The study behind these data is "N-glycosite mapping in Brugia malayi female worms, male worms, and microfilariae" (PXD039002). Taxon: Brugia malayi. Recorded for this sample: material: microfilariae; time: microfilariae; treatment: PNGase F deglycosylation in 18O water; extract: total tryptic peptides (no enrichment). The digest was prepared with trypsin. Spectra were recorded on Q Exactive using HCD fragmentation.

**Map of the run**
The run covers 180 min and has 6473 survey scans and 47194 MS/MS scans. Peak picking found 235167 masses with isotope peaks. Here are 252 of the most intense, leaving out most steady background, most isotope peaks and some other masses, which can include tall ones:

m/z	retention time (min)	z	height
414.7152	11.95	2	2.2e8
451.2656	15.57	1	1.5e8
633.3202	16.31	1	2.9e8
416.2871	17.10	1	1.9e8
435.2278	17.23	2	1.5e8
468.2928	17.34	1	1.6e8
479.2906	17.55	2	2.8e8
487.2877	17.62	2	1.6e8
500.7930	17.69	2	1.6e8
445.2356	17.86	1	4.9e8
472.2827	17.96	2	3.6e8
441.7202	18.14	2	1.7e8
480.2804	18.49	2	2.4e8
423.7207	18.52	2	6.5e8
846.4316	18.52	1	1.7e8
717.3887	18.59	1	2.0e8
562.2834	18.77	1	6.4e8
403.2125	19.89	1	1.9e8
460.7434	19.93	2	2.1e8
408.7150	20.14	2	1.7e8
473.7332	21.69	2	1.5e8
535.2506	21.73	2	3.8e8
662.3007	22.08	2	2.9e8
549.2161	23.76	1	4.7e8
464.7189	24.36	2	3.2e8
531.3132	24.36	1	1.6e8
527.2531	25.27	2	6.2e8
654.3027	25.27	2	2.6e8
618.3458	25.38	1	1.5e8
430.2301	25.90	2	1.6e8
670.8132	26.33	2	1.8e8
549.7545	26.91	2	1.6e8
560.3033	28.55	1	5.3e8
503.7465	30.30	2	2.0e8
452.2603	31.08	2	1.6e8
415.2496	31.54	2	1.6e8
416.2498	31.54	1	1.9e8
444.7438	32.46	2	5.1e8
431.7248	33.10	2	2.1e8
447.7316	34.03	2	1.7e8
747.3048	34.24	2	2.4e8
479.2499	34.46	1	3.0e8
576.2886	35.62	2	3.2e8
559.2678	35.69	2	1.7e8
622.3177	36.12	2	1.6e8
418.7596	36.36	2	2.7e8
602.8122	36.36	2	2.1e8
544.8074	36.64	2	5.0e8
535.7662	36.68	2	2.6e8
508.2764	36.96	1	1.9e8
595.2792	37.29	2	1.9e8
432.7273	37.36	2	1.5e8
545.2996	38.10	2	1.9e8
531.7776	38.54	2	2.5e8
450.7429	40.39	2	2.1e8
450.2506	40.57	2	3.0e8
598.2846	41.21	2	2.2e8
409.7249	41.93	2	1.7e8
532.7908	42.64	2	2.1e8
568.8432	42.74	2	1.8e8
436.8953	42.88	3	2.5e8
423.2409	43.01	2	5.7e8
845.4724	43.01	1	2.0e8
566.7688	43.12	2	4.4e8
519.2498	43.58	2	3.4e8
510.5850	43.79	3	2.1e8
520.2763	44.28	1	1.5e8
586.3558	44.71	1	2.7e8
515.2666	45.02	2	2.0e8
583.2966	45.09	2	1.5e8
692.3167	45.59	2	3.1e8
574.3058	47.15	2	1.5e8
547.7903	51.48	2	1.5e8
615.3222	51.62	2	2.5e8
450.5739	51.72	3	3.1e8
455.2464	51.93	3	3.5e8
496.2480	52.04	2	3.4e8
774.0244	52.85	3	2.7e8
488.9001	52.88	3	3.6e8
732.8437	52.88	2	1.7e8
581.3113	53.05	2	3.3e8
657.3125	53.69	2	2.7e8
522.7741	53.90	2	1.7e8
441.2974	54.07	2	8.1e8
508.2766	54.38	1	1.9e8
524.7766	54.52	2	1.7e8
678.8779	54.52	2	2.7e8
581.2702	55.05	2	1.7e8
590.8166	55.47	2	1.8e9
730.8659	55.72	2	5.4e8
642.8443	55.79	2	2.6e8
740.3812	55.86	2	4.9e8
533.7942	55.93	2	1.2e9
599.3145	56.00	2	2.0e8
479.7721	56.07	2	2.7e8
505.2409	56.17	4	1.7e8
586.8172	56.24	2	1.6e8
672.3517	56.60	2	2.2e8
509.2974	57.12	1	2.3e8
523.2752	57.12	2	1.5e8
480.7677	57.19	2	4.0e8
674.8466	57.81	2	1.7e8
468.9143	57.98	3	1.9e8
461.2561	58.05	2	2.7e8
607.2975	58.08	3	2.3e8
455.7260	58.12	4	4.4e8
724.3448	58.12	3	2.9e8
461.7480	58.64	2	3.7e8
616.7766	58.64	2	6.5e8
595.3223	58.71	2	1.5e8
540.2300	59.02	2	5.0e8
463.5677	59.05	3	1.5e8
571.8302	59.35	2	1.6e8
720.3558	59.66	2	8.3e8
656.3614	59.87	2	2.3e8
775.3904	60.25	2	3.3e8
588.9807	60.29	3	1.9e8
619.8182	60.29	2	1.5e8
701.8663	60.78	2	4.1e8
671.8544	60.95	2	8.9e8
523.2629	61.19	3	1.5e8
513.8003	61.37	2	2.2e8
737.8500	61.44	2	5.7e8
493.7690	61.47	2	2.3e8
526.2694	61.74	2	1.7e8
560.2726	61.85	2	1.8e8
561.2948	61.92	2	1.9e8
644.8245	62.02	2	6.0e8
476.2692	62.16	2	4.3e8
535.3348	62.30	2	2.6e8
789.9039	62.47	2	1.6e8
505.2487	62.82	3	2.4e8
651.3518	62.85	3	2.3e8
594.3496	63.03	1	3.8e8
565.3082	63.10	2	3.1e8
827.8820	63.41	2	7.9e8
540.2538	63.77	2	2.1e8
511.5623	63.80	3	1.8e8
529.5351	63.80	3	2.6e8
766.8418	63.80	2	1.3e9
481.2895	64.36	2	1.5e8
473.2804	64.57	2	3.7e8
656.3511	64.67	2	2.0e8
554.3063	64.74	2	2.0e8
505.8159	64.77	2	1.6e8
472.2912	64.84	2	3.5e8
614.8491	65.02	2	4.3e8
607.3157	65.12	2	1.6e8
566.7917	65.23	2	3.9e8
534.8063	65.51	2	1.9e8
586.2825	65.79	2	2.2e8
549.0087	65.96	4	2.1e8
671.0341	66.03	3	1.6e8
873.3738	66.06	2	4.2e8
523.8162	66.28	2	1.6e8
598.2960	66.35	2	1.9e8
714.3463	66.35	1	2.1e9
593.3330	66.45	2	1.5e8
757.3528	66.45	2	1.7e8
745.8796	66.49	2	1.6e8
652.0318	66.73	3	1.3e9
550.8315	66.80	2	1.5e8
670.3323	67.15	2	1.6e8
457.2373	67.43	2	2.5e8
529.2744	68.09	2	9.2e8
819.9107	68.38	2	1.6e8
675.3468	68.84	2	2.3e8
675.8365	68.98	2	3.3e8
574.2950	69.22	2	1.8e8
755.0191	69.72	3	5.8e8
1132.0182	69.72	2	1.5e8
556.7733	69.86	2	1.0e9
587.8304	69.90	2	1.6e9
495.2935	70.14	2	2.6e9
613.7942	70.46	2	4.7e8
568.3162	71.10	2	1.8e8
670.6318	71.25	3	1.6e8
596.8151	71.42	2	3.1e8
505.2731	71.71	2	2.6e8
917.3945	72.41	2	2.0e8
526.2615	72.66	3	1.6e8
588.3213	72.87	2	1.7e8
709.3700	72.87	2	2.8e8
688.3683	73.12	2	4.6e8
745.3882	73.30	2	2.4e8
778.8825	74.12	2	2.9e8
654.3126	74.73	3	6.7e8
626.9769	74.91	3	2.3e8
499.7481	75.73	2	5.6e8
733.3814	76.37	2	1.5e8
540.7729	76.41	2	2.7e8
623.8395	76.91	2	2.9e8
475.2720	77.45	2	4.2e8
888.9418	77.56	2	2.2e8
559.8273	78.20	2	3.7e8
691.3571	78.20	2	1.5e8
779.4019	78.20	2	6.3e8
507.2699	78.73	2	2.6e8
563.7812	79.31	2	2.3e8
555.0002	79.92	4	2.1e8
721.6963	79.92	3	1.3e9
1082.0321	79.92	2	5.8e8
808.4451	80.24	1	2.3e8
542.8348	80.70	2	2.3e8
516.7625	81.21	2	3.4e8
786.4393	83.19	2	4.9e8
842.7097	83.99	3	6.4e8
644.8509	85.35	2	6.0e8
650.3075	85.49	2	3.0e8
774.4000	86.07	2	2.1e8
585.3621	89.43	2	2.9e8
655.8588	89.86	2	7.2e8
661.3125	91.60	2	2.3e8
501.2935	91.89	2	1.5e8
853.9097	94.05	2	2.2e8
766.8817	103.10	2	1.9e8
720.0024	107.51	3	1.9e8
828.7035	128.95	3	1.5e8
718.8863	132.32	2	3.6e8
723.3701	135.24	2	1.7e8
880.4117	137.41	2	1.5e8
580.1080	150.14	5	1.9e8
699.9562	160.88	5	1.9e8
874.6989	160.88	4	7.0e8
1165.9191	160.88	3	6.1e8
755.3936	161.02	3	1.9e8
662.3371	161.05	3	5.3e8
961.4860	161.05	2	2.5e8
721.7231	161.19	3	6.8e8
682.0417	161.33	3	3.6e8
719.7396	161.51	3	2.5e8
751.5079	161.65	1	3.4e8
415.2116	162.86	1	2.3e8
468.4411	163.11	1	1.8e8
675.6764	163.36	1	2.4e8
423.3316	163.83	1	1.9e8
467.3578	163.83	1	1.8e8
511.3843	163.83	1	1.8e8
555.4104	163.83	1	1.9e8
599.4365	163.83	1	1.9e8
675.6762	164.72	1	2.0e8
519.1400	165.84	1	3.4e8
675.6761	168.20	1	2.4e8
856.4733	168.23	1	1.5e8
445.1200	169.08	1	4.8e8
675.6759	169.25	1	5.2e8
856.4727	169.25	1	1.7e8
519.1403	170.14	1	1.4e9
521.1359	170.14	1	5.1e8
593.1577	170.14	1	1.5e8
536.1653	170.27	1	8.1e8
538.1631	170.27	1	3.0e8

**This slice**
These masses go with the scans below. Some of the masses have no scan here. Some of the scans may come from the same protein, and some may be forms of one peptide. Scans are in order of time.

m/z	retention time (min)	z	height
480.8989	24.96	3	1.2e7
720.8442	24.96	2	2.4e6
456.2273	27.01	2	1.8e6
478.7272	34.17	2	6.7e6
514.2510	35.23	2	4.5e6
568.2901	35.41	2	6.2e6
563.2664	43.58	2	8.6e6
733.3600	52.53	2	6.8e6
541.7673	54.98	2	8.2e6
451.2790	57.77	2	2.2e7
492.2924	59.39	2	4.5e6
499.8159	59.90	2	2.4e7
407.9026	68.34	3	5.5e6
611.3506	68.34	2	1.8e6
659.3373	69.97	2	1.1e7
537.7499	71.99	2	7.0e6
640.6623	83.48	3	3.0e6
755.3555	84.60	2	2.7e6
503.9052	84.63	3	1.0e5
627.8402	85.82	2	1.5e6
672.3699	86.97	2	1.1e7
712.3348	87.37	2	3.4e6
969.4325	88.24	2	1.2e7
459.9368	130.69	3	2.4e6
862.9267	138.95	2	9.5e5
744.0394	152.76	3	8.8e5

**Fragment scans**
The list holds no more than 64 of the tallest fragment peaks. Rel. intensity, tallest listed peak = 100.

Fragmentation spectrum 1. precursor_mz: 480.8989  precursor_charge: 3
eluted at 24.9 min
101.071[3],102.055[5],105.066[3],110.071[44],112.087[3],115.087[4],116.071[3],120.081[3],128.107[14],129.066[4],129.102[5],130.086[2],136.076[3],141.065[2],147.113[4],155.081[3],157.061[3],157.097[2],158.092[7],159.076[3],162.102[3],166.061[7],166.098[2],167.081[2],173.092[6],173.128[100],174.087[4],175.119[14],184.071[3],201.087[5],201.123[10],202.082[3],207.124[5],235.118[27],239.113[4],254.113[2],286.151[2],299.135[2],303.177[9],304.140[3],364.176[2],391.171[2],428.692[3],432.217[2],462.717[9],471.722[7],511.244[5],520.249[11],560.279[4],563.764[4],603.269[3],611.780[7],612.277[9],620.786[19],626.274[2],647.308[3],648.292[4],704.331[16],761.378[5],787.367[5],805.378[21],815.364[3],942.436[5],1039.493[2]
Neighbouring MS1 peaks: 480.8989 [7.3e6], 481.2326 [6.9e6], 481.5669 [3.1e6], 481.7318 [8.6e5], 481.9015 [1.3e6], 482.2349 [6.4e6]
Peak assignments:
mz,ion
175.12,y1+ +R
303.18,y3+ +GA
432.22,y4+ +E
560.28,y6+ +GA
647.31,y7+ +S
704.33,y8+ +G
805.38,y9+ +T
942.44,y10+ +H
471.72,y10++
1039.49,y11+ +P
520.25,y11++
563.76,y12++ +S
620.79,y13++ +N
201.12,b2+ +SI
158.09,y1-NH3+
286.15,y3-NH3+
787.37,y9-H2O+
462.72,y10-H2O++
511.24,y11-H2O++
611.78,y13-H2O++
612.28,y13-NH3++
173.13,a2+
101.07,int GA-CO
129.07,int GA
141.07,int TG-H2O
159.08,int TG
173.09,int AE-CO
174.09,int NS-CO
184.07,int NS-H2O
201.09,int AE
202.08,int NS
207.12,int PH-CO
235.12,int PH
239.11,int HT
299.14,int NSP
102.06,imm. E
110.07,imm. H
112.09,imm. R-NH3
Ranking:
#1 SINSPHTGSGAEGAR (confidence 99%)
Protein: Carboxypeptidase Q (Bm9816, A0A1U7F0Y6)

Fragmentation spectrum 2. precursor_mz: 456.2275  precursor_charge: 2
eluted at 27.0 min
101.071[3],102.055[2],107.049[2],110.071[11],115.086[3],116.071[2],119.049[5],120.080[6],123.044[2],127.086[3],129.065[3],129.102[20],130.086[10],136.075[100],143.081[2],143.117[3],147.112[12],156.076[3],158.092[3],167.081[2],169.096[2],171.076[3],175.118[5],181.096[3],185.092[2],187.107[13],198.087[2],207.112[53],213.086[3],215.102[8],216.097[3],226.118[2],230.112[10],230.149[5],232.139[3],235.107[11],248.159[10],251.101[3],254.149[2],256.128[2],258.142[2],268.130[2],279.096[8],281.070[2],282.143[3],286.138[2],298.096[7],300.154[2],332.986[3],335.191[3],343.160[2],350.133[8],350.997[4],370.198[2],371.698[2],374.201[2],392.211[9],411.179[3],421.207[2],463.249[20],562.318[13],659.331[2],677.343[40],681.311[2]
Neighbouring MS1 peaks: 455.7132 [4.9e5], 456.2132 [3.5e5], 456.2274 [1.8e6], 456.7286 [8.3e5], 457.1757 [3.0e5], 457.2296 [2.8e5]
Peak assignments:
mz,ion
147.11,y1+ +K
248.16,y2+ +T
335.19,y3+ +S
392.21,y4+ +G
463.25,y5+ +A
562.32,y6+ +V
677.34,y7+ +D
235.11,b2+ +AY
350.13,b3+ +D
129.10,y1-H2O+
130.09,y1-NH3+
230.15,y2-H2O+
374.20,y4-H2O+
659.33,y7-H2O+
207.11,a2+
101.07,int AG-CO
129.07,int AG
187.11,int DV-CO
198.09,int AGS-H2O
215.10,int DV
216.10,int AGS
251.10,int YD-CO
279.10,int YD
286.14,int DVA
343.16,int DVAG
136.08,imm. Y
Ranking:
#1 AYDVAGSTK (confidence 99%)
Protein: DNA topoisomerase 2 (Bm5019, A0A0J9XU95)

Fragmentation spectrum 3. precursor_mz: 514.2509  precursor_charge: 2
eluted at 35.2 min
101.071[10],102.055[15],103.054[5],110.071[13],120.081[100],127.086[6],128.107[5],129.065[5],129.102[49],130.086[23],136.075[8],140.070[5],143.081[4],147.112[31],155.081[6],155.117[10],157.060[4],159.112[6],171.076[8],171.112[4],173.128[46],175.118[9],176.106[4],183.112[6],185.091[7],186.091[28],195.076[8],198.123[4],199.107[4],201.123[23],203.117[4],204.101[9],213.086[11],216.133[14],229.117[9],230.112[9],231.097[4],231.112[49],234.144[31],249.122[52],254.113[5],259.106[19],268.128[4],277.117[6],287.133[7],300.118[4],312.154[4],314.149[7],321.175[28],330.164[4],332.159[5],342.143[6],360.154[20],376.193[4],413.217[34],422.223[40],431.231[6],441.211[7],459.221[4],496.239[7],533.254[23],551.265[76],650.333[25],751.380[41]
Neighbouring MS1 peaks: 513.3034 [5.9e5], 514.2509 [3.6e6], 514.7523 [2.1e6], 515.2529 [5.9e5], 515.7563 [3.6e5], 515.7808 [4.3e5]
Peak assignments:
mz,ion
147.11,y1+ +K
234.14,y2+ +S
321.18,y3+ +S
422.22,y4+ +T
551.27,y5+ +E
650.33,y6+ +V
751.38,y7+ +T
376.19,y7++
277.12,b2+ +EF
129.10,y1-H2O+
130.09,y1-NH3+
216.13,y2-H2O+
533.25,y5-H2O+
441.21,y8-NH3++
259.11,b2-H2O+
360.15,b3-H2O+
459.22,b4-H2O+
102.06,a1+
249.12,a2+
173.13,int TV-CO
183.11,int TV-H2O
201.12,int TV
213.09,int ET-H2O
229.12,int VE
231.10,int ET
312.15,int TVE-H2O
330.16,int TVE
120.08,imm. F
Ranking:
#1 EFTVETSSK (confidence 99%)
Protein: DNA topoisomerase 2 (Bm5019, A0A0J9XU95)

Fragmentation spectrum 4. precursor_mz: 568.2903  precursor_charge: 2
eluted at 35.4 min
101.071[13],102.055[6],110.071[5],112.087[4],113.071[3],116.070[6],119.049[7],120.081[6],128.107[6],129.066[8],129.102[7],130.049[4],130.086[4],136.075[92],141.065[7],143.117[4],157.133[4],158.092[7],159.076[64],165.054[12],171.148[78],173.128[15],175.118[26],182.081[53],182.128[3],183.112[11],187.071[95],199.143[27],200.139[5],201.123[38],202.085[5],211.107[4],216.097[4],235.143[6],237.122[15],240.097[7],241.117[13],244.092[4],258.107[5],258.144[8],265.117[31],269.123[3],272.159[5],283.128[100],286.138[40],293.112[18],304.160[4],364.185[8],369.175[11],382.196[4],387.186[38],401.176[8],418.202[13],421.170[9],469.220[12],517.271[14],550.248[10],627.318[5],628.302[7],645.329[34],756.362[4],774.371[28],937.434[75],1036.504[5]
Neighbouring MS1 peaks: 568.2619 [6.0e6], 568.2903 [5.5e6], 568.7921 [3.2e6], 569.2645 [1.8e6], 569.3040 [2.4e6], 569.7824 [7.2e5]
Peak assignments:
mz,ion
175.12,y1+ +R
304.16,y2+ +E
418.20,y3+ +N
517.27,y4+ +V
645.33,y5+ +Q
774.37,y6+ +E
937.43,y7+ +Y
469.22,y7++
1036.50,y8+ +V
199.14,b2+ +VV
158.09,y1-NH3+
401.18,y3-NH3+
627.32,y5-H2O+
628.30,y5-NH3+
756.36,y6-H2O+
171.15,a2+
421.17,int YEQ
101.07,imm. Q
102.06,imm. E
112.09,imm. R-NH3
136.08,imm. Y
Ranking:
#1 VVYEQVNER (confidence 99%)
Protein: DNA topoisomerase 2 (Bm5019, A0A0J9XU95)

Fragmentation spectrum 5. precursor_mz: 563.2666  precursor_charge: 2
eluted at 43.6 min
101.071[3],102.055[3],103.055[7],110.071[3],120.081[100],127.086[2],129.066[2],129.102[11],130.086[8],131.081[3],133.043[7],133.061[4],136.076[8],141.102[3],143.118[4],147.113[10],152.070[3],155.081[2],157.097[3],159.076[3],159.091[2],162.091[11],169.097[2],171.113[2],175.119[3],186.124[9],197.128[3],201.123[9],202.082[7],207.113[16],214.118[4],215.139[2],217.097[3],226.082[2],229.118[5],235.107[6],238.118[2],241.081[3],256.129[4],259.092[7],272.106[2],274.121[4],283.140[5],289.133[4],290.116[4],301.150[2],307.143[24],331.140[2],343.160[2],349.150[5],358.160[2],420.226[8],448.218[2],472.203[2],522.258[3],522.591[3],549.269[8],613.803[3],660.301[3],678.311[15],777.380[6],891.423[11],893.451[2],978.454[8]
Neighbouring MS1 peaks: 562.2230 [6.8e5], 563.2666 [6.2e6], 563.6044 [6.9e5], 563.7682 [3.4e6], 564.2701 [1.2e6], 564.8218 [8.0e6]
Peak assignments:
mz,ion
147.11,y1+ +K
307.14,y2+ +C[+57.0215]
420.23,y3+ +I
549.27,y4+ +E
678.31,y5+ +E
777.38,y6+ +V
891.42,y7+ +N
978.45,y8+ +S
235.11,b2+ +FS
349.15,b3+ +N
448.22,b4+ +V
129.10,y1-H2O+
130.09,y1-NH3+
289.13,y2-H2O+
290.12,y2-NH3+
660.30,y5-H2O+
217.10,b2-H2O+
331.14,b3-H2O+
207.11,a2+
186.12,int NV-CO
201.12,int VE-CO
202.08,int SN
214.12,int NV
229.12,int VE
241.08,int EE-H2O
259.09,int EE
274.12,int IC[+57.0215]
283.14,int SNV-H2O
301.15,int SNV
343.16,int NVE
358.16,int VEE
472.20,int NVEE
102.06,imm. E
120.08,imm. F
133.04,imm. C(cam)
Ranking:
#1 FSNVEEIC[+57.0215]K (confidence 99%)
Protein: DNA topoisomerase 2 (Bm5019, A0A0J9XU95)

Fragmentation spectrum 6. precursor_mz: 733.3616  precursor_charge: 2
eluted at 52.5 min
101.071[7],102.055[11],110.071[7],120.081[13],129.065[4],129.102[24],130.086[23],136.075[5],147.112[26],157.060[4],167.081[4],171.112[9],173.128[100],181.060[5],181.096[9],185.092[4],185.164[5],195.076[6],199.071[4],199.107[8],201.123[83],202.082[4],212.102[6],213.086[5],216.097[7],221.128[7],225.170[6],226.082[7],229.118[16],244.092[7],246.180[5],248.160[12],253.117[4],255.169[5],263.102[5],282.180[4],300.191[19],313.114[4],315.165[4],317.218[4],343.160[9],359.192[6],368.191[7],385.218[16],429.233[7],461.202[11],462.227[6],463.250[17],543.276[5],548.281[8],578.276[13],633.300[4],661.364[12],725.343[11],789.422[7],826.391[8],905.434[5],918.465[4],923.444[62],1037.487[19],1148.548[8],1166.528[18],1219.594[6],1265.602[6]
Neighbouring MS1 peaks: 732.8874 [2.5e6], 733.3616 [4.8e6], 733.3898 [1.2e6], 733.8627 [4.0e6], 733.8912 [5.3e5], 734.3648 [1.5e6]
Peak assignments:
mz,ion
147.11,y1+ +K
248.16,y2+ +T
463.25,y4+ +SQ
578.28,y5+ +D
725.34,y6+ +F
826.39,y7+ +T
923.44,y8+ +P
462.23,y8++
1037.49,y9+ +N
1166.53,y10+ +E
1265.60,y11+ +V
633.30,y11++
201.12,b2+ +SL
300.19,b3+ +V
429.23,b4+ +E
543.28,b5+ +N
129.10,y1-H2O+
130.09,y1-NH3+
359.19,y3-NH3+
905.43,y8-H2O+
282.18,b3-H2O+
173.13,a2+
171.11,int PT-CO
181.10,int PT-H2O
199.11,int PT
212.10,int NP
216.10,int SQ
226.08,int EN-H2O
229.12,int VE
244.09,int EN
263.10,int FD
343.16,int VEN
461.20,int PTFD
101.07,imm. Q
102.06,imm. E
120.08,imm. F
Ranking:
#1 SLVENPTFDSQTK (confidence 99%)
Protein: DNA topoisomerase 2 (Bm5019, A0A0J9XU95)

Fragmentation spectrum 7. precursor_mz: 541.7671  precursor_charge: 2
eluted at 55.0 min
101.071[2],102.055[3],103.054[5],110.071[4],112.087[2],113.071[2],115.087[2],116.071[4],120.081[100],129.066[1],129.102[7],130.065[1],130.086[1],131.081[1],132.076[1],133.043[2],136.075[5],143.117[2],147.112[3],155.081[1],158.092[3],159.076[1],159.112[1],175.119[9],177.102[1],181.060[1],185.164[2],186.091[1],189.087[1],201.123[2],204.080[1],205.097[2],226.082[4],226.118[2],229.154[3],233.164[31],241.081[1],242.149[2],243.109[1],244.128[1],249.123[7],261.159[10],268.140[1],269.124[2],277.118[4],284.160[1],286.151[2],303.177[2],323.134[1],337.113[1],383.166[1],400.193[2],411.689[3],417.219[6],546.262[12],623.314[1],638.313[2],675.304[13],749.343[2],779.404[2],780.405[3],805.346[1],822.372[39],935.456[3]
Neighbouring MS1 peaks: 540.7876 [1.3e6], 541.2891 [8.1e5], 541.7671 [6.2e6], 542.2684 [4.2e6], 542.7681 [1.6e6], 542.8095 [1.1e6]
Peak assignments:
mz,ion
175.12,y1+ +R
303.18,y2+ +Q
417.22,y3+ +N
546.26,y4+ +E
675.30,y5+ +E
822.37,y6+ +F
411.69,y6++
935.46,y7+ +L
261.16,b2+ +FL
158.09,y1-NH3+
286.15,y2-NH3+
400.19,y3-NH3+
805.35,y6-NH3+
233.16,a2+
243.11,int NQ
249.12,int FE-CO
277.12,int FE
101.07,imm. Q
102.06,imm. E
112.09,imm. R-NH3
120.08,imm. F
Ranking:
#1 FLFEENQR (confidence 99%)
Protein: DNA topoisomerase 2 (Bm5019, A0A0J9XU95)

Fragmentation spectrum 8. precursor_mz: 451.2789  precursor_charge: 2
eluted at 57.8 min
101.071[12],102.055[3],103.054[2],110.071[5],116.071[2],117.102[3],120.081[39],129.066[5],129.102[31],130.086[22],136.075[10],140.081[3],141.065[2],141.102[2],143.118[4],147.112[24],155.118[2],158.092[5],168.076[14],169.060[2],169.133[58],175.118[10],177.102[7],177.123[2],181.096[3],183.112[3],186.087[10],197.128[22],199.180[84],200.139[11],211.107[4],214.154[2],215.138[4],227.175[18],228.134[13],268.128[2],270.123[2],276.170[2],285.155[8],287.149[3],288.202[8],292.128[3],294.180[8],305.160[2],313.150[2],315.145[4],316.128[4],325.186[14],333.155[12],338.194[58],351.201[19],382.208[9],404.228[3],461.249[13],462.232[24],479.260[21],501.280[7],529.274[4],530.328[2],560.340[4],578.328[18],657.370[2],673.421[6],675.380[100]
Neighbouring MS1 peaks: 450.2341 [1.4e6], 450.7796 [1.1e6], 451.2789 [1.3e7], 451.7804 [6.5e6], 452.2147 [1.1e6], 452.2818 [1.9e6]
Peak assignments:
mz,ion
147.11,y1+ +K
294.18,y2+ +F
351.20,y3+ +G
479.26,y4+ +Q
578.33,y5+ +V
675.38,y6+ +P
338.19,y6++
227.18,b2+ +LL
129.10,y1-H2O+
130.09,y1-NH3+
276.17,y2-H2O+
461.25,y4-H2O+
462.23,y4-NH3+
199.18,a2+
158.09,int QG-CO
169.13,int PV-CO
186.09,int QG
197.13,int PV
200.14,int VQ-CO
228.13,int VQ
285.16,int VQG
325.19,int PVQ
333.16,int QGF
382.21,int PVQG
529.27,int PVQGF
101.07,imm. Q
120.08,imm. F
Ranking:
#1 LLPVQGFK (confidence 99%)
Protein: DNA topoisomerase 2 (Bm5019, A0A0J9XU95)

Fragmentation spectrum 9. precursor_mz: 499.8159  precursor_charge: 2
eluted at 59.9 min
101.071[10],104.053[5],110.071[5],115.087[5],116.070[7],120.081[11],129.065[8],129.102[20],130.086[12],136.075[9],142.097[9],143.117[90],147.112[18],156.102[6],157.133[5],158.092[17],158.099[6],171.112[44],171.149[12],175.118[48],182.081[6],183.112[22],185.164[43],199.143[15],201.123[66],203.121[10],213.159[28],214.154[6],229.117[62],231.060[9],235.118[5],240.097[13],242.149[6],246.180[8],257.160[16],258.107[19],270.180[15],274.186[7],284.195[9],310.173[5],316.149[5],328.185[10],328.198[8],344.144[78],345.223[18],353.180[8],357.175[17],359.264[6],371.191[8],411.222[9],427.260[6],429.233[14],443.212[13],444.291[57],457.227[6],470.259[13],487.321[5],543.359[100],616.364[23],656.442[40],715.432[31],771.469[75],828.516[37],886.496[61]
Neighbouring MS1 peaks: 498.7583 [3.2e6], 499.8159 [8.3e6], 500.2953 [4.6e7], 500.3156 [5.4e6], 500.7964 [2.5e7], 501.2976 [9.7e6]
Peak assignments:
mz,ion
147.11,y1+ +K
246.18,y2+ +V
359.26,y3+ +L
487.32,y4+ +Q
616.36,y5+ +E
715.43,y6+ +V
828.52,y7+ +I
171.11,b2+ +AV
284.20,b3+ +I
129.10,y1-H2O+
130.09,y1-NH3+
143.12,a2+
353.18,int EQL-H2O
357.18,int VEQ
371.19,int EQL
470.26,int IVEQ
101.07,imm. Q
Ranking:
#1 AVIVEQLVK (confidence 99%)
Protein: DNA topoisomerase 2 (Bm5019, A0A0J9XU95)
Probably mixed in: IDDIVVAVR (2+), giving y1+ 175.12, b2+ 229.12, y2+ 274.19, b3+ 344.14, y3+ 345.22, y4+ 444.29, b4+ 457.23, y5+ 543.36, y6+ 656.44, y7+ 771.47, y8+ 886.50

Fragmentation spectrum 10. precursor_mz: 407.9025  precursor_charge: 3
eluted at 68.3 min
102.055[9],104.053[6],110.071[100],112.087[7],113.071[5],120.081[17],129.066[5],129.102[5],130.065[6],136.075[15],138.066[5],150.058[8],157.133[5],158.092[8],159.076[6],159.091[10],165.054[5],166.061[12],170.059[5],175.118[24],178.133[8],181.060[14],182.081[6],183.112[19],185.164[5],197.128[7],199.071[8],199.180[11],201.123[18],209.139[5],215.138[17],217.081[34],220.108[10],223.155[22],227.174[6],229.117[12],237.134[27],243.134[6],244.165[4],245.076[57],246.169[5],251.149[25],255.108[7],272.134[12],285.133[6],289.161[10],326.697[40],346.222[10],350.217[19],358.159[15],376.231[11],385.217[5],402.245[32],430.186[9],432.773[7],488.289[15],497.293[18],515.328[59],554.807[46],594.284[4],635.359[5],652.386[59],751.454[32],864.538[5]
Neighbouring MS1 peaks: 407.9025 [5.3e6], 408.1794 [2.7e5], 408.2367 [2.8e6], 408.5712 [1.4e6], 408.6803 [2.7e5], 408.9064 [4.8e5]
Peak assignments:
mz,ion
175.12,y1+ +R
289.16,y2+ +N
402.25,y3+ +L
515.33,y4+ +L
652.39,y5+ +H
326.70,y5++
751.45,y6+ +V
376.23,y6++
864.54,y7+ +I
432.77,y7++
497.29,y8++ +E
554.81,y9++ +D
229.12,b2+ +LD
358.16,b3+ +E
158.09,y1-NH3+
272.13,y2-NH3+
385.22,y3-NH3+
635.36,y5-NH3+
488.29,y8-H2O++
201.12,a2+
199.18,int LL-CO
209.14,int VH-CO
215.14,int EI-CO
217.08,int DE-CO
223.16,int HL-CO
227.17,int LL
237.13,int VH
243.13,int EI
245.08,int DE
251.15,int HL
350.22,int IVH
102.06,imm. E
110.07,imm. H
112.09,imm. R-NH3
Ranking:
#1 LDEIVHLLNR (confidence 99%)
Protein: Carboxypeptidase Q (Bm9816, A0A1U7F0Y6)

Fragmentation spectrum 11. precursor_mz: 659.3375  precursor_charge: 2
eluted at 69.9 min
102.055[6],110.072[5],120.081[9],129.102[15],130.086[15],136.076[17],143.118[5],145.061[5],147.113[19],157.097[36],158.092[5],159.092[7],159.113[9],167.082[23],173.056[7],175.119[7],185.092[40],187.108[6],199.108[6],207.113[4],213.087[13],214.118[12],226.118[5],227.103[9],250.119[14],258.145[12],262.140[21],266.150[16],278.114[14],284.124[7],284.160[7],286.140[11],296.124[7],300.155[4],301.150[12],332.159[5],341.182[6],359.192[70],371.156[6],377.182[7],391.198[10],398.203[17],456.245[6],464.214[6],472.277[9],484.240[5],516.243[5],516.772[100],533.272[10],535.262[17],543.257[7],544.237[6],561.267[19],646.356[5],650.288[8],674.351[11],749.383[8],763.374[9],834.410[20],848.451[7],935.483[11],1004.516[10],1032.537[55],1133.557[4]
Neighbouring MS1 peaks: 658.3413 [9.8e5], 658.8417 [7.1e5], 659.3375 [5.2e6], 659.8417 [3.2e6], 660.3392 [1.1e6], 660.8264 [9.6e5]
Peak assignments:
mz,ion
147.11,y1+ +K
262.14,y2+ +D
359.19,y3+ +P
472.28,y4+ +I
749.38,y6+ +NY
848.45,y7+ +V
935.48,y8+ +S
1032.54,y9+ +P
516.77,y9++
173.06,b2+ +DG
286.14,b3+ +I
129.10,y1-H2O+
130.09,y1-NH3+
341.18,y3-H2O+
145.06,a2+
258.15,a3+
159.11,int SV-CO
187.11,int SV
213.09,int PD
214.12,int VN
250.12,int NY-CO
266.15,int PSV-H2O
278.11,int NY
284.16,int PSV
301.15,int SVN
377.18,int VNY
391.20,int NYI
398.20,int PSVN
464.21,int SVNY
561.27,int PSVNY
674.35,int PSVNYI
136.08,imm. Y
Ranking:
#1 DGIPSVNYIPDK (confidence 99%)
Protein: Carboxypeptidase Q (Bm9816, A0A1U7F0Y6)
Probably mixed in: SPEGIAIDWSSR (2+), giving y1+ 175.12, b2+ 185.09, b4+ 371.16, b5+ 484.24, y4+ 535.26, y5+ 650.29, y6+ 763.37, y7+ 834.41, y9+ 1004.52, y10+ 1133.56

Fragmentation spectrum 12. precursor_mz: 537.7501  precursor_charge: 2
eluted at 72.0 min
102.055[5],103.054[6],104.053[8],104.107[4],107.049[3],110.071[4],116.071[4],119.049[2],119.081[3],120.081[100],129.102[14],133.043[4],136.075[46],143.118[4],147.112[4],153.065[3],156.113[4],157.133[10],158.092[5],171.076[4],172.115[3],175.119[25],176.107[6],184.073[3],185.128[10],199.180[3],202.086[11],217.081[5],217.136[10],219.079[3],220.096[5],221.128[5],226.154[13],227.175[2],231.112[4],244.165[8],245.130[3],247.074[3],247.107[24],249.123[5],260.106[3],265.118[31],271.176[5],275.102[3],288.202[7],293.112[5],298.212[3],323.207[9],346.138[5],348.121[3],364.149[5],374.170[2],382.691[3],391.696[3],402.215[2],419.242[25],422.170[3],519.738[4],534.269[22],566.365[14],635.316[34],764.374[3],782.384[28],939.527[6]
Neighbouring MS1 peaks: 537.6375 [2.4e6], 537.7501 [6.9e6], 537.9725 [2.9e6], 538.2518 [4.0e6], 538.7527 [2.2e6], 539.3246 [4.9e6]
Peak assignments:
mz,ion
175.12,y1+ +R
288.20,y2+ +I
419.24,y3+ +M
534.27,y4+ +D
635.32,y5+ +T
782.38,y6+ +F
391.70,y6++
293.11,b2+ +EY
158.09,y1-NH3+
271.18,y2-NH3+
402.22,y3-NH3+
764.37,y6-H2O+
382.69,y6-H2O++
275.10,b2-H2O+
422.17,b3-H2O+
102.06,a1+
265.12,a2+
217.08,int TD
217.14,int MI-CO
219.08,int DM-CO
221.13,int FT-CO
231.11,int FT-H2O
245.13,int MI
247.07,int DM
249.12,int FT
346.14,int FTD-H2O
348.12,int TDM
364.15,int FTD
104.05,imm. M
120.08,imm. F
136.08,imm. Y
Ranking:
#1 EYFTDMIR (confidence 99%)
Protein: DNA topoisomerase 2 (Bm5019, A0A0J9XU95)

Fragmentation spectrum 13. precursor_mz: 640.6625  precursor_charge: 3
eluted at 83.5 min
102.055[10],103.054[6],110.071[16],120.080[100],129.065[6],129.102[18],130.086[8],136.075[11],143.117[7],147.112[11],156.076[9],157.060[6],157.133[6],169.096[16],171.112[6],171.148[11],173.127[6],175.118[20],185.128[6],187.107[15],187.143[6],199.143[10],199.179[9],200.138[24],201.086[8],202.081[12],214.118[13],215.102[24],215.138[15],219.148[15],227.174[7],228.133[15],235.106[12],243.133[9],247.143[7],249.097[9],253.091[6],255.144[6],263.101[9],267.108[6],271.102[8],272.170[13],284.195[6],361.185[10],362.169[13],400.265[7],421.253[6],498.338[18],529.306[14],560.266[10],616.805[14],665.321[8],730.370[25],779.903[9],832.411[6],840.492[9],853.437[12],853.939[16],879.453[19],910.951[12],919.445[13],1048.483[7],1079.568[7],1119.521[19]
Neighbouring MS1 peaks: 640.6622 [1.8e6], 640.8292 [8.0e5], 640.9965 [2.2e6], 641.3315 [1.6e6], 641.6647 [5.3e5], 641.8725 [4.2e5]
Peak assignments:
mz,ion
175.12,y1+ +R
272.17,y2+ +P
400.27,y3+ +K
529.31,y4+ +E
832.41,y7+ +STD
919.45,y8+ +S
1048.48,y9+ +E
1119.52,y10+ +A
560.27,y10++
616.81,y11++ +I
730.37,y13++ +NL
779.90,y14++ +V
853.44,y15++ +F
910.95,y16++ +D
215.10,b2+ +VD
362.17,b3+ +F
255.14,y2-NH3+
187.11,a2+
157.13,int IA-CO
185.13,int IA
199.18,int LI-CO
200.14,int NL-CO
201.09,int AE
214.12,int VN
219.15,int FV-CO
227.17,int LI
228.13,int NL
235.11,int DF-CO
247.14,int FV
263.10,int DF
361.19,int FVN
102.06,imm. E
120.08,imm. F
853.94,y15++ isotope
Ranking:
#1 VDFVNLIAESSTDEKPR (confidence 99%)
Protein: S1 RNA binding domain containing protein (Bma-let-716, A0A4E9F2K4)

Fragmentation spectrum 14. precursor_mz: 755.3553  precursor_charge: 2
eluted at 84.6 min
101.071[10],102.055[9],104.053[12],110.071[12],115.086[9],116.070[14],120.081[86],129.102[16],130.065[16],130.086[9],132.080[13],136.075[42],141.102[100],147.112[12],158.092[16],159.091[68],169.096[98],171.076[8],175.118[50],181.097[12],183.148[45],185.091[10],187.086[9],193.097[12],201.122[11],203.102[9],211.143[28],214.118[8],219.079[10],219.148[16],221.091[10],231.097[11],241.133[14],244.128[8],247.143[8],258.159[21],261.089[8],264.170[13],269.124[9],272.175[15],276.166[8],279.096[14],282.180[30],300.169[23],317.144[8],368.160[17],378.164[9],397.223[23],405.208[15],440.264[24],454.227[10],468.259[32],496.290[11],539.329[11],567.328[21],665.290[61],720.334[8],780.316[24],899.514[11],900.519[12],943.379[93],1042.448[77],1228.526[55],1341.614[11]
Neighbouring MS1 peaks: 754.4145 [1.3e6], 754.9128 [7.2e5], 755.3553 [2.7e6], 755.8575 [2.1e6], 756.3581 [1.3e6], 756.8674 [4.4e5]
Peak assignments:
mz,ion
175.12,y1+ +R
405.21,y3+ +TE
665.29,y5+ +ME
780.32,y6+ +D
943.38,y7+ +Y
1042.45,y8+ +V
1228.53,y9+ +W
1341.61,y10+ +L
169.10,b2+ +AP
282.18,b3+ +L
468.26,b4+ +W
567.33,b5+ +V
158.09,y1-NH3+
264.17,b3-H2O+
141.10,a2+
440.26,a4+
539.33,a5+
183.15,int PL-CO
203.10,int ET-CO
211.14,int PL
231.10,int ET
261.09,int ME
272.18,int LW-CO
279.10,int YD
300.17,int LW
378.16,int VYD
397.22,int PLW
496.29,int PLWV
102.06,imm. E
104.05,imm. M
136.08,imm. Y
159.09,imm. W
Ranking:
#1 APLWVYDMETER (confidence 99%)
Protein: DNA topoisomerase 2 (Bm5019, A0A0J9XU95)

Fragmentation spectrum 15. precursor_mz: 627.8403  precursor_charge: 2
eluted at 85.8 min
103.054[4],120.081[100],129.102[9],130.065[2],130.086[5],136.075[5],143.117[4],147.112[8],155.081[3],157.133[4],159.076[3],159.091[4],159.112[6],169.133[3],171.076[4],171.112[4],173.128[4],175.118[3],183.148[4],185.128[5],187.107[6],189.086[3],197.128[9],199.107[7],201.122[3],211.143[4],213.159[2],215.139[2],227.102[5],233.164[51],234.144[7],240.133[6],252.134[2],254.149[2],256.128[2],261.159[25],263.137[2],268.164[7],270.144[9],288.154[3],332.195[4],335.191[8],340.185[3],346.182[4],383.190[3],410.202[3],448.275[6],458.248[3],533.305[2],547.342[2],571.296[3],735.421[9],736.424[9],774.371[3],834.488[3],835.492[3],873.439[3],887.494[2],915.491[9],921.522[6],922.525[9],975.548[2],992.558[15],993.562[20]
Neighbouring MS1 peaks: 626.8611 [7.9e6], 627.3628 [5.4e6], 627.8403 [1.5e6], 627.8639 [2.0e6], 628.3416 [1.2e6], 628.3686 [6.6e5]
Peak assignments:
mz,ion
147.11,y1+ +K
533.31,y4+ +WSL
915.49,y8+
458.25,y8++
571.30,y10++ +PE
211.14,b2+ +LP
340.19,b3+ +E
129.10,y1-H2O+
130.09,y1-NH3+
183.15,a2+
159.09,imm. W
Ranking:
#1 LPEPGLDWSLK (confidence 90%)
Protein: S1 RNA binding domain containing protein (Bma-let-716, A0A4E9F2K4)
Probably mixed in: FLASVSTVLTSK (2+), giving y2+ 234.14, b2+ 261.16, b3+ 332.20, y3+ 335.19, y4+ 448.28, y5+ 547.34, y7+ 735.42, y8+ 834.49, y9+ 921.52, y10+ 992.56

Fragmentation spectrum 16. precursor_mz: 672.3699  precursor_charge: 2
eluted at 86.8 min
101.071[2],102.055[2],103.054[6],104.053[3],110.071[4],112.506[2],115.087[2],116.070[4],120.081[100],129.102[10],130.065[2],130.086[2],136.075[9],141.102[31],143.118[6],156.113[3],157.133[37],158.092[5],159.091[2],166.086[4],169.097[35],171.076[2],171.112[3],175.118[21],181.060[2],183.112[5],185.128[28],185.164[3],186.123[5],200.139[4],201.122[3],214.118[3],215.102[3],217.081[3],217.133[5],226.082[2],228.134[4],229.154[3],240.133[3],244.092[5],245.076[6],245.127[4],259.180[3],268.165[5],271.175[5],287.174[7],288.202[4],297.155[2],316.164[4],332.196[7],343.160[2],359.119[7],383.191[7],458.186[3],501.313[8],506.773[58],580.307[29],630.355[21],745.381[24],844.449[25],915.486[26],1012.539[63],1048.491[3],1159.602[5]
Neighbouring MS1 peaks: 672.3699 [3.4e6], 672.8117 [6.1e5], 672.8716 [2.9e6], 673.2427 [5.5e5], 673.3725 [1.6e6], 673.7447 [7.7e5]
Peak assignments:
mz,ion
175.12,y1+ +R
288.20,y2+ +L
501.31,y4+ +NV
630.36,y5+ +E
745.38,y6+ +D
844.45,y7+ +V
915.49,y8+ +A
1012.54,y9+ +P
506.77,y9++
1159.60,y10+ +F
580.31,y10++
185.13,b2+ +AL
332.20,b3+ +F
158.09,y1-NH3+
271.18,y2-NH3+
157.13,a2+
141.10,int PA-CO
143.12,int AV-CO
169.10,int PA
171.11,int AV
186.12,int NV-CO
214.12,int NV
215.10,int VD
217.08,int DE-CO
217.13,int FP-CO
226.08,int EN-H2O
244.09,int EN
245.08,int DE
245.13,int FP
268.17,int PAV
316.16,int FPA
343.16,int ENV
359.12,int DEN
383.19,int PAVD
458.19,int VDEN
102.06,imm. E
120.08,imm. F
Ranking:
#1 ALFPAVDENVLR (confidence 99%)
Protein: DNA topoisomerase 2 (Bm5019, A0A0J9XU95)

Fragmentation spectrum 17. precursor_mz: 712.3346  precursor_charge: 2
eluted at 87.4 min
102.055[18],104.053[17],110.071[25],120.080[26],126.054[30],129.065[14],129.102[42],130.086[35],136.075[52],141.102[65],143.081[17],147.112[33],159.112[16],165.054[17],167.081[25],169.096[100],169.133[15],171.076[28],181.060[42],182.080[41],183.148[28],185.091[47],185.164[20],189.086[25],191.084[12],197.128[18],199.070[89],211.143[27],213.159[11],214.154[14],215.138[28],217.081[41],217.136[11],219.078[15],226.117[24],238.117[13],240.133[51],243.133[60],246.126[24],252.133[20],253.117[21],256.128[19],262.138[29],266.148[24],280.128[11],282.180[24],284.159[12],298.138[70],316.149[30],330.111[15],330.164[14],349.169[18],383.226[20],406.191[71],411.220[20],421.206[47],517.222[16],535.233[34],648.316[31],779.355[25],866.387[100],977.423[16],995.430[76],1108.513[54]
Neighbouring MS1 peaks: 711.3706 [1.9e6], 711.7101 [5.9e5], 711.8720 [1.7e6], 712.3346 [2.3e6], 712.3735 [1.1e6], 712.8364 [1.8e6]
Peak assignments:
mz,ion
147.11,y1+ +K
262.14,y2+ +D
349.17,y3+ +S
406.19,y4+ +G
535.23,y5+ +E
648.32,y6+ +L
779.36,y7+ +M
866.39,y8+ +S
995.43,y9+ +E
1108.51,y10+ +L
217.08,b2+ +ES
316.15,b3+ +V
129.10,y1-H2O+
130.09,y1-NH3+
517.22,y5-H2O+
977.42,y9-H2O+
199.07,b2-H2O+
298.14,b3-H2O+
411.22,b4-H2O+
102.06,a1+
189.09,a2+
185.16,int VL-CO
191.08,int SM-CO
213.16,int VL
215.14,int LE-CO
219.08,int SM
243.13,int LE
330.16,int LES
104.05,imm. M
Ranking:
#1 ESVLESMLEGSDK (confidence 99%)
Protein: DNA topoisomerase 2 (Bm5019, A0A0J9XU95)

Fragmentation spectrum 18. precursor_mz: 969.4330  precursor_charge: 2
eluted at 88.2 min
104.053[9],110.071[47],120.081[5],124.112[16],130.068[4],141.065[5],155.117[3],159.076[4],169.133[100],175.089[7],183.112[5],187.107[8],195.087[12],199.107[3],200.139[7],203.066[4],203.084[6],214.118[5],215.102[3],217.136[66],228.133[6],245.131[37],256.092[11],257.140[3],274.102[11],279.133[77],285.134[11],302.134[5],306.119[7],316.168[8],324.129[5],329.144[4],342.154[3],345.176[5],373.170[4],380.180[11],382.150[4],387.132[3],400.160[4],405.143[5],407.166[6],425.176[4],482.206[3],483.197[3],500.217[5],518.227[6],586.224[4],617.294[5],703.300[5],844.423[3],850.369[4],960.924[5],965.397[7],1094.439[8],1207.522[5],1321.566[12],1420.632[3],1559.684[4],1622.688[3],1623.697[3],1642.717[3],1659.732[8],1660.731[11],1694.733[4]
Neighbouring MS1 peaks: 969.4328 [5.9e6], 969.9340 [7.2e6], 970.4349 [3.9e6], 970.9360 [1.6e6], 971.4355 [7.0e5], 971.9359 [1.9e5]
Peak assignments: -
Ranking: unassigned

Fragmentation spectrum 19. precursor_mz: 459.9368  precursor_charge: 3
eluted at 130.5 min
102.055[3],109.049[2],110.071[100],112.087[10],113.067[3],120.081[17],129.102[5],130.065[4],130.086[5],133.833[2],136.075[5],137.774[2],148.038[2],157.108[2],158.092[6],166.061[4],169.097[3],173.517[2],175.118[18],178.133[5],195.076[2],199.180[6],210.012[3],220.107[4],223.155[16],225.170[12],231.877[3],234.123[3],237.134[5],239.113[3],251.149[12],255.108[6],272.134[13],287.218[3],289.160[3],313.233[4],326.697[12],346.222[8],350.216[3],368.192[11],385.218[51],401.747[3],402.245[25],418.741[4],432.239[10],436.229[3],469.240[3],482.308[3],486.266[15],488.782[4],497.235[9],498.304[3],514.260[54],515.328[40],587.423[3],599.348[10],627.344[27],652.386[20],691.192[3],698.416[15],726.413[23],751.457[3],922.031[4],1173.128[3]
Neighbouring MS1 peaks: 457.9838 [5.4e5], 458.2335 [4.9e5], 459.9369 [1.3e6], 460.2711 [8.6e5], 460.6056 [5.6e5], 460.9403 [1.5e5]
Compared with scan 10, the neutral mass is about 156.10 Da heavier. Recurring here: scan 10's y1+, y2+, y3+, y4+, y5+, y5++ and y6+. Moved by the same mass: scan 10's b2+ to 385.22 (b3+ here), b3+ to 514.26 (b4+ here).
Peak assignments:
mz,ion
175.12,y1+ +R
289.16,y2+ +N
402.25,y3+ +L
515.33,y4+ +L
652.39,y5+ +H
326.70,y5++
751.46,y6+ +V
385.22,b3+ +RLD
514.26,b4+ +E
627.34,b5+ +I
726.41,b6+ +V
432.24,b7++ +H
488.78,b8++ +L
157.11,y1-H2O+
158.09,y1-NH3+
272.13,y2-NH3+
498.30,y4-NH3+
368.19,b3-NH3+
497.24,b4-NH3+
486.27,a4+
599.35,a5+
698.42,a6+
223.16,int HL-CO
237.13,int VH
251.15,int HL
350.22,int IVH
102.06,imm. E
110.07,imm. H
112.09,imm. R-NH3
Ranking:
#1 RLDEIVHLLNR (confidence 99%)
Protein: Carboxypeptidase Q (Bm9816, A0A1U7F0Y6)

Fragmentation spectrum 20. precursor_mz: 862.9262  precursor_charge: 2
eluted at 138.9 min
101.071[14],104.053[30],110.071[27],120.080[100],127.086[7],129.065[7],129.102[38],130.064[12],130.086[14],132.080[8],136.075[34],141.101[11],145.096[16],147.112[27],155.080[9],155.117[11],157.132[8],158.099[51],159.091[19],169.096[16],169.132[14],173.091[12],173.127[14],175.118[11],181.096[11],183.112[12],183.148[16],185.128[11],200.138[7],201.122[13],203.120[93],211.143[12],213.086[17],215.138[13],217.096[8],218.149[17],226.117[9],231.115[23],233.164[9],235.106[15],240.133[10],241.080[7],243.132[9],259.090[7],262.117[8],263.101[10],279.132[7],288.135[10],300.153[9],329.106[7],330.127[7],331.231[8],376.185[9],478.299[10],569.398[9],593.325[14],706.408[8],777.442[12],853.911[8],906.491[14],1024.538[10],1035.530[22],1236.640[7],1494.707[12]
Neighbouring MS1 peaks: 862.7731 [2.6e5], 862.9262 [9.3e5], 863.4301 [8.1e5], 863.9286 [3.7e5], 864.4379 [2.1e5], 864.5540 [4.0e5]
Peak assignments:
mz,ion
147.11,y1+ +K
218.15,y2+ +A
331.23,y3+ +L
478.30,y4+ +F
593.33,y5+ +D
706.41,y6+ +I
777.44,y7+ +A
906.49,y8+ +E
1035.53,y9+ +E
1494.71,y14+
231.12,b2+ +MV
288.14,b3+ +G
129.10,y1-H2O+
130.09,y1-NH3+
200.14,y2-H2O+
201.12,y2-NH3+
203.12,a2+
853.91,precursor-H2O++
157.13,int AI-CO
185.13,int AI
215.14,int LE-CO
235.11,int DF-CO
241.08,int EE-H2O
243.13,int LE
259.09,int EE
263.10,int DF
300.15,int AID
330.13,int EEA
376.19,int IDF
104.05,imm. M
120.08,imm. F
Ranking:
#1 MVGSDSLEEAIDFLAK (confidence 99%)
Protein: Carboxypeptidase Q (Bm9816, A0A1U7F0Y6)

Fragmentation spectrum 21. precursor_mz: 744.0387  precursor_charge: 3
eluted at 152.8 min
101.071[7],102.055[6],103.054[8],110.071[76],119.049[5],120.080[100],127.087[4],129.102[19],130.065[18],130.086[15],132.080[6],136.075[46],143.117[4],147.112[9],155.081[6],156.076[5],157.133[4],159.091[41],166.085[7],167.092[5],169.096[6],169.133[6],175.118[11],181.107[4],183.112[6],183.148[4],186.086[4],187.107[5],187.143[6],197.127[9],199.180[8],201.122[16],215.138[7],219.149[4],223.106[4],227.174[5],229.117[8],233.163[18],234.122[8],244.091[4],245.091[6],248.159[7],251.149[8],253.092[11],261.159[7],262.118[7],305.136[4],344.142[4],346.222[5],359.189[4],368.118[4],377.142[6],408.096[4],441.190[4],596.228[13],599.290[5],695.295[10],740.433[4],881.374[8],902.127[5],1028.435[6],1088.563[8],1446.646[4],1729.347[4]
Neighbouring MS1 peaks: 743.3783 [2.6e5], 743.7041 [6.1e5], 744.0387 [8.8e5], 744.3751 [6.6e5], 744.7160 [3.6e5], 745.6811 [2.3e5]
Peak assignments:
mz,ion
147.11,y1+ +K
248.16,y2+ +T
740.43,y6+
1088.56,y9+ +YGQ
253.09,b2+ +HD
368.12,b3+ +D
596.23,b5+ +LD
695.30,b6+ +V
881.37,b7+ +W
441.19,b7++
1028.44,b8+ +F
129.10,y1-H2O+
130.09,y1-NH3+
359.19,y3-H2O+
186.09,int GQ
199.18,int LL-CO
201.12,int DL-CO
227.17,int LL
229.12,int DL
233.16,int FI-CO
251.15,int HL
261.16,int FI
344.14,int DDL
101.07,imm. Q
102.06,imm. E
110.07,imm. H
120.08,imm. F
136.08,imm. Y
159.09,imm. W
Ranking:
#1 HDDLDVWFIYGQHLLETK at M+1 (confidence 99%)
Protein: S1 RNA binding domain containing protein (Bma-let-716, A0A4E9F2K4)

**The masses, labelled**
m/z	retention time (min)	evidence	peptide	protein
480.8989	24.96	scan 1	SINSPHTGSGAEGAR	Carboxypeptidase Q (A0A1U7F0Y6)
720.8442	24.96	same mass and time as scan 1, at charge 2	SINSPHTGSGAEGAR	Carboxypeptidase Q (A0A1U7F0Y6)
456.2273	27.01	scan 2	AYDVAGSTK	DNA topoisomerase 2 (A0A0J9XU95)
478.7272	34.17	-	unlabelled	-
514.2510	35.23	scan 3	EFTVETSSK	DNA topoisomerase 2 (A0A0J9XU95)
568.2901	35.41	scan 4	VVYEQVNER	DNA topoisomerase 2 (A0A0J9XU95)
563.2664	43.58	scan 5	FSNVEEIC[+57.0215]K	DNA topoisomerase 2 (A0A0J9XU95)
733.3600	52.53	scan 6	SLVENPTFDSQTK	DNA topoisomerase 2 (A0A0J9XU95)
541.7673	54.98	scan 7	FLFEENQR	DNA topoisomerase 2 (A0A0J9XU95)
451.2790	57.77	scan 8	LLPVQGFK	DNA topoisomerase 2 (A0A0J9XU95)
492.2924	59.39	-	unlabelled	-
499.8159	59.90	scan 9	AVIVEQLVK	DNA topoisomerase 2 (A0A0J9XU95)
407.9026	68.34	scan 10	LDEIVHLLNR	Carboxypeptidase Q (A0A1U7F0Y6)
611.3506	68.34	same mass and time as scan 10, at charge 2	LDEIVHLLNR	Carboxypeptidase Q (A0A1U7F0Y6)
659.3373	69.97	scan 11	DGIPSVNYIPDK	Carboxypeptidase Q (A0A1U7F0Y6)
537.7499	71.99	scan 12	EYFTDMIR	DNA topoisomerase 2 (A0A0J9XU95)
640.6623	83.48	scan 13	VDFVNLIAESSTDEKPR	Bma-let-716
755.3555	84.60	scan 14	APLWVYDMETER	DNA topoisomerase 2 (A0A0J9XU95)
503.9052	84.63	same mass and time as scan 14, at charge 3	APLWVYDMETER	DNA topoisomerase 2 (A0A0J9XU95)
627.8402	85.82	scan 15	LPEPGLDWSLK	Bma-let-716
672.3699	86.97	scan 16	ALFPAVDENVLR	DNA topoisomerase 2 (A0A0J9XU95)
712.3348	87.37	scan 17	ESVLESMLEGSDK	DNA topoisomerase 2 (A0A0J9XU95)
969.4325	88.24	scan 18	unlabelled	-
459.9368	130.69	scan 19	RLDEIVHLLNR	Carboxypeptidase Q (A0A1U7F0Y6)
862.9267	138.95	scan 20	MVGSDSLEEAIDFLAK	Carboxypeptidase Q (A0A1U7F0Y6)
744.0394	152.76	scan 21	HDDLDVWFIYGQHLLETK at M+1	Bma-let-716

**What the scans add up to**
- Scans 1, 10, 11, 19 and 20: 5 peptides of Carboxypeptidase Q (Bm9816, A0A1U7F0Y6). These scans cover residues 63-78, 191-205, 372-382 and 404-415 of its 462 residues.
- Scans 2, 3, 4, 5, 6, 7, 8, 9, 12, 14, 16 and 17: 12 peptides of DNA topoisomerase 2 (Bm5019, A0A0J9XU95). These scans cover residues 107-118, 225-233, 292-300, 310-317, 337-345, 416-428, 676-683, 866-885, 987-999, 1062-1070 and 1121-1129 of its 1570 residues.
- Scans 13, 15 and 21: 3 peptides of S1 RNA binding domain containing protein (Bma-let-716, A0A4E9F2K4). These scans cover residues 1375-1391, 1435-1445 and 1645-1662 of its 1795 residues.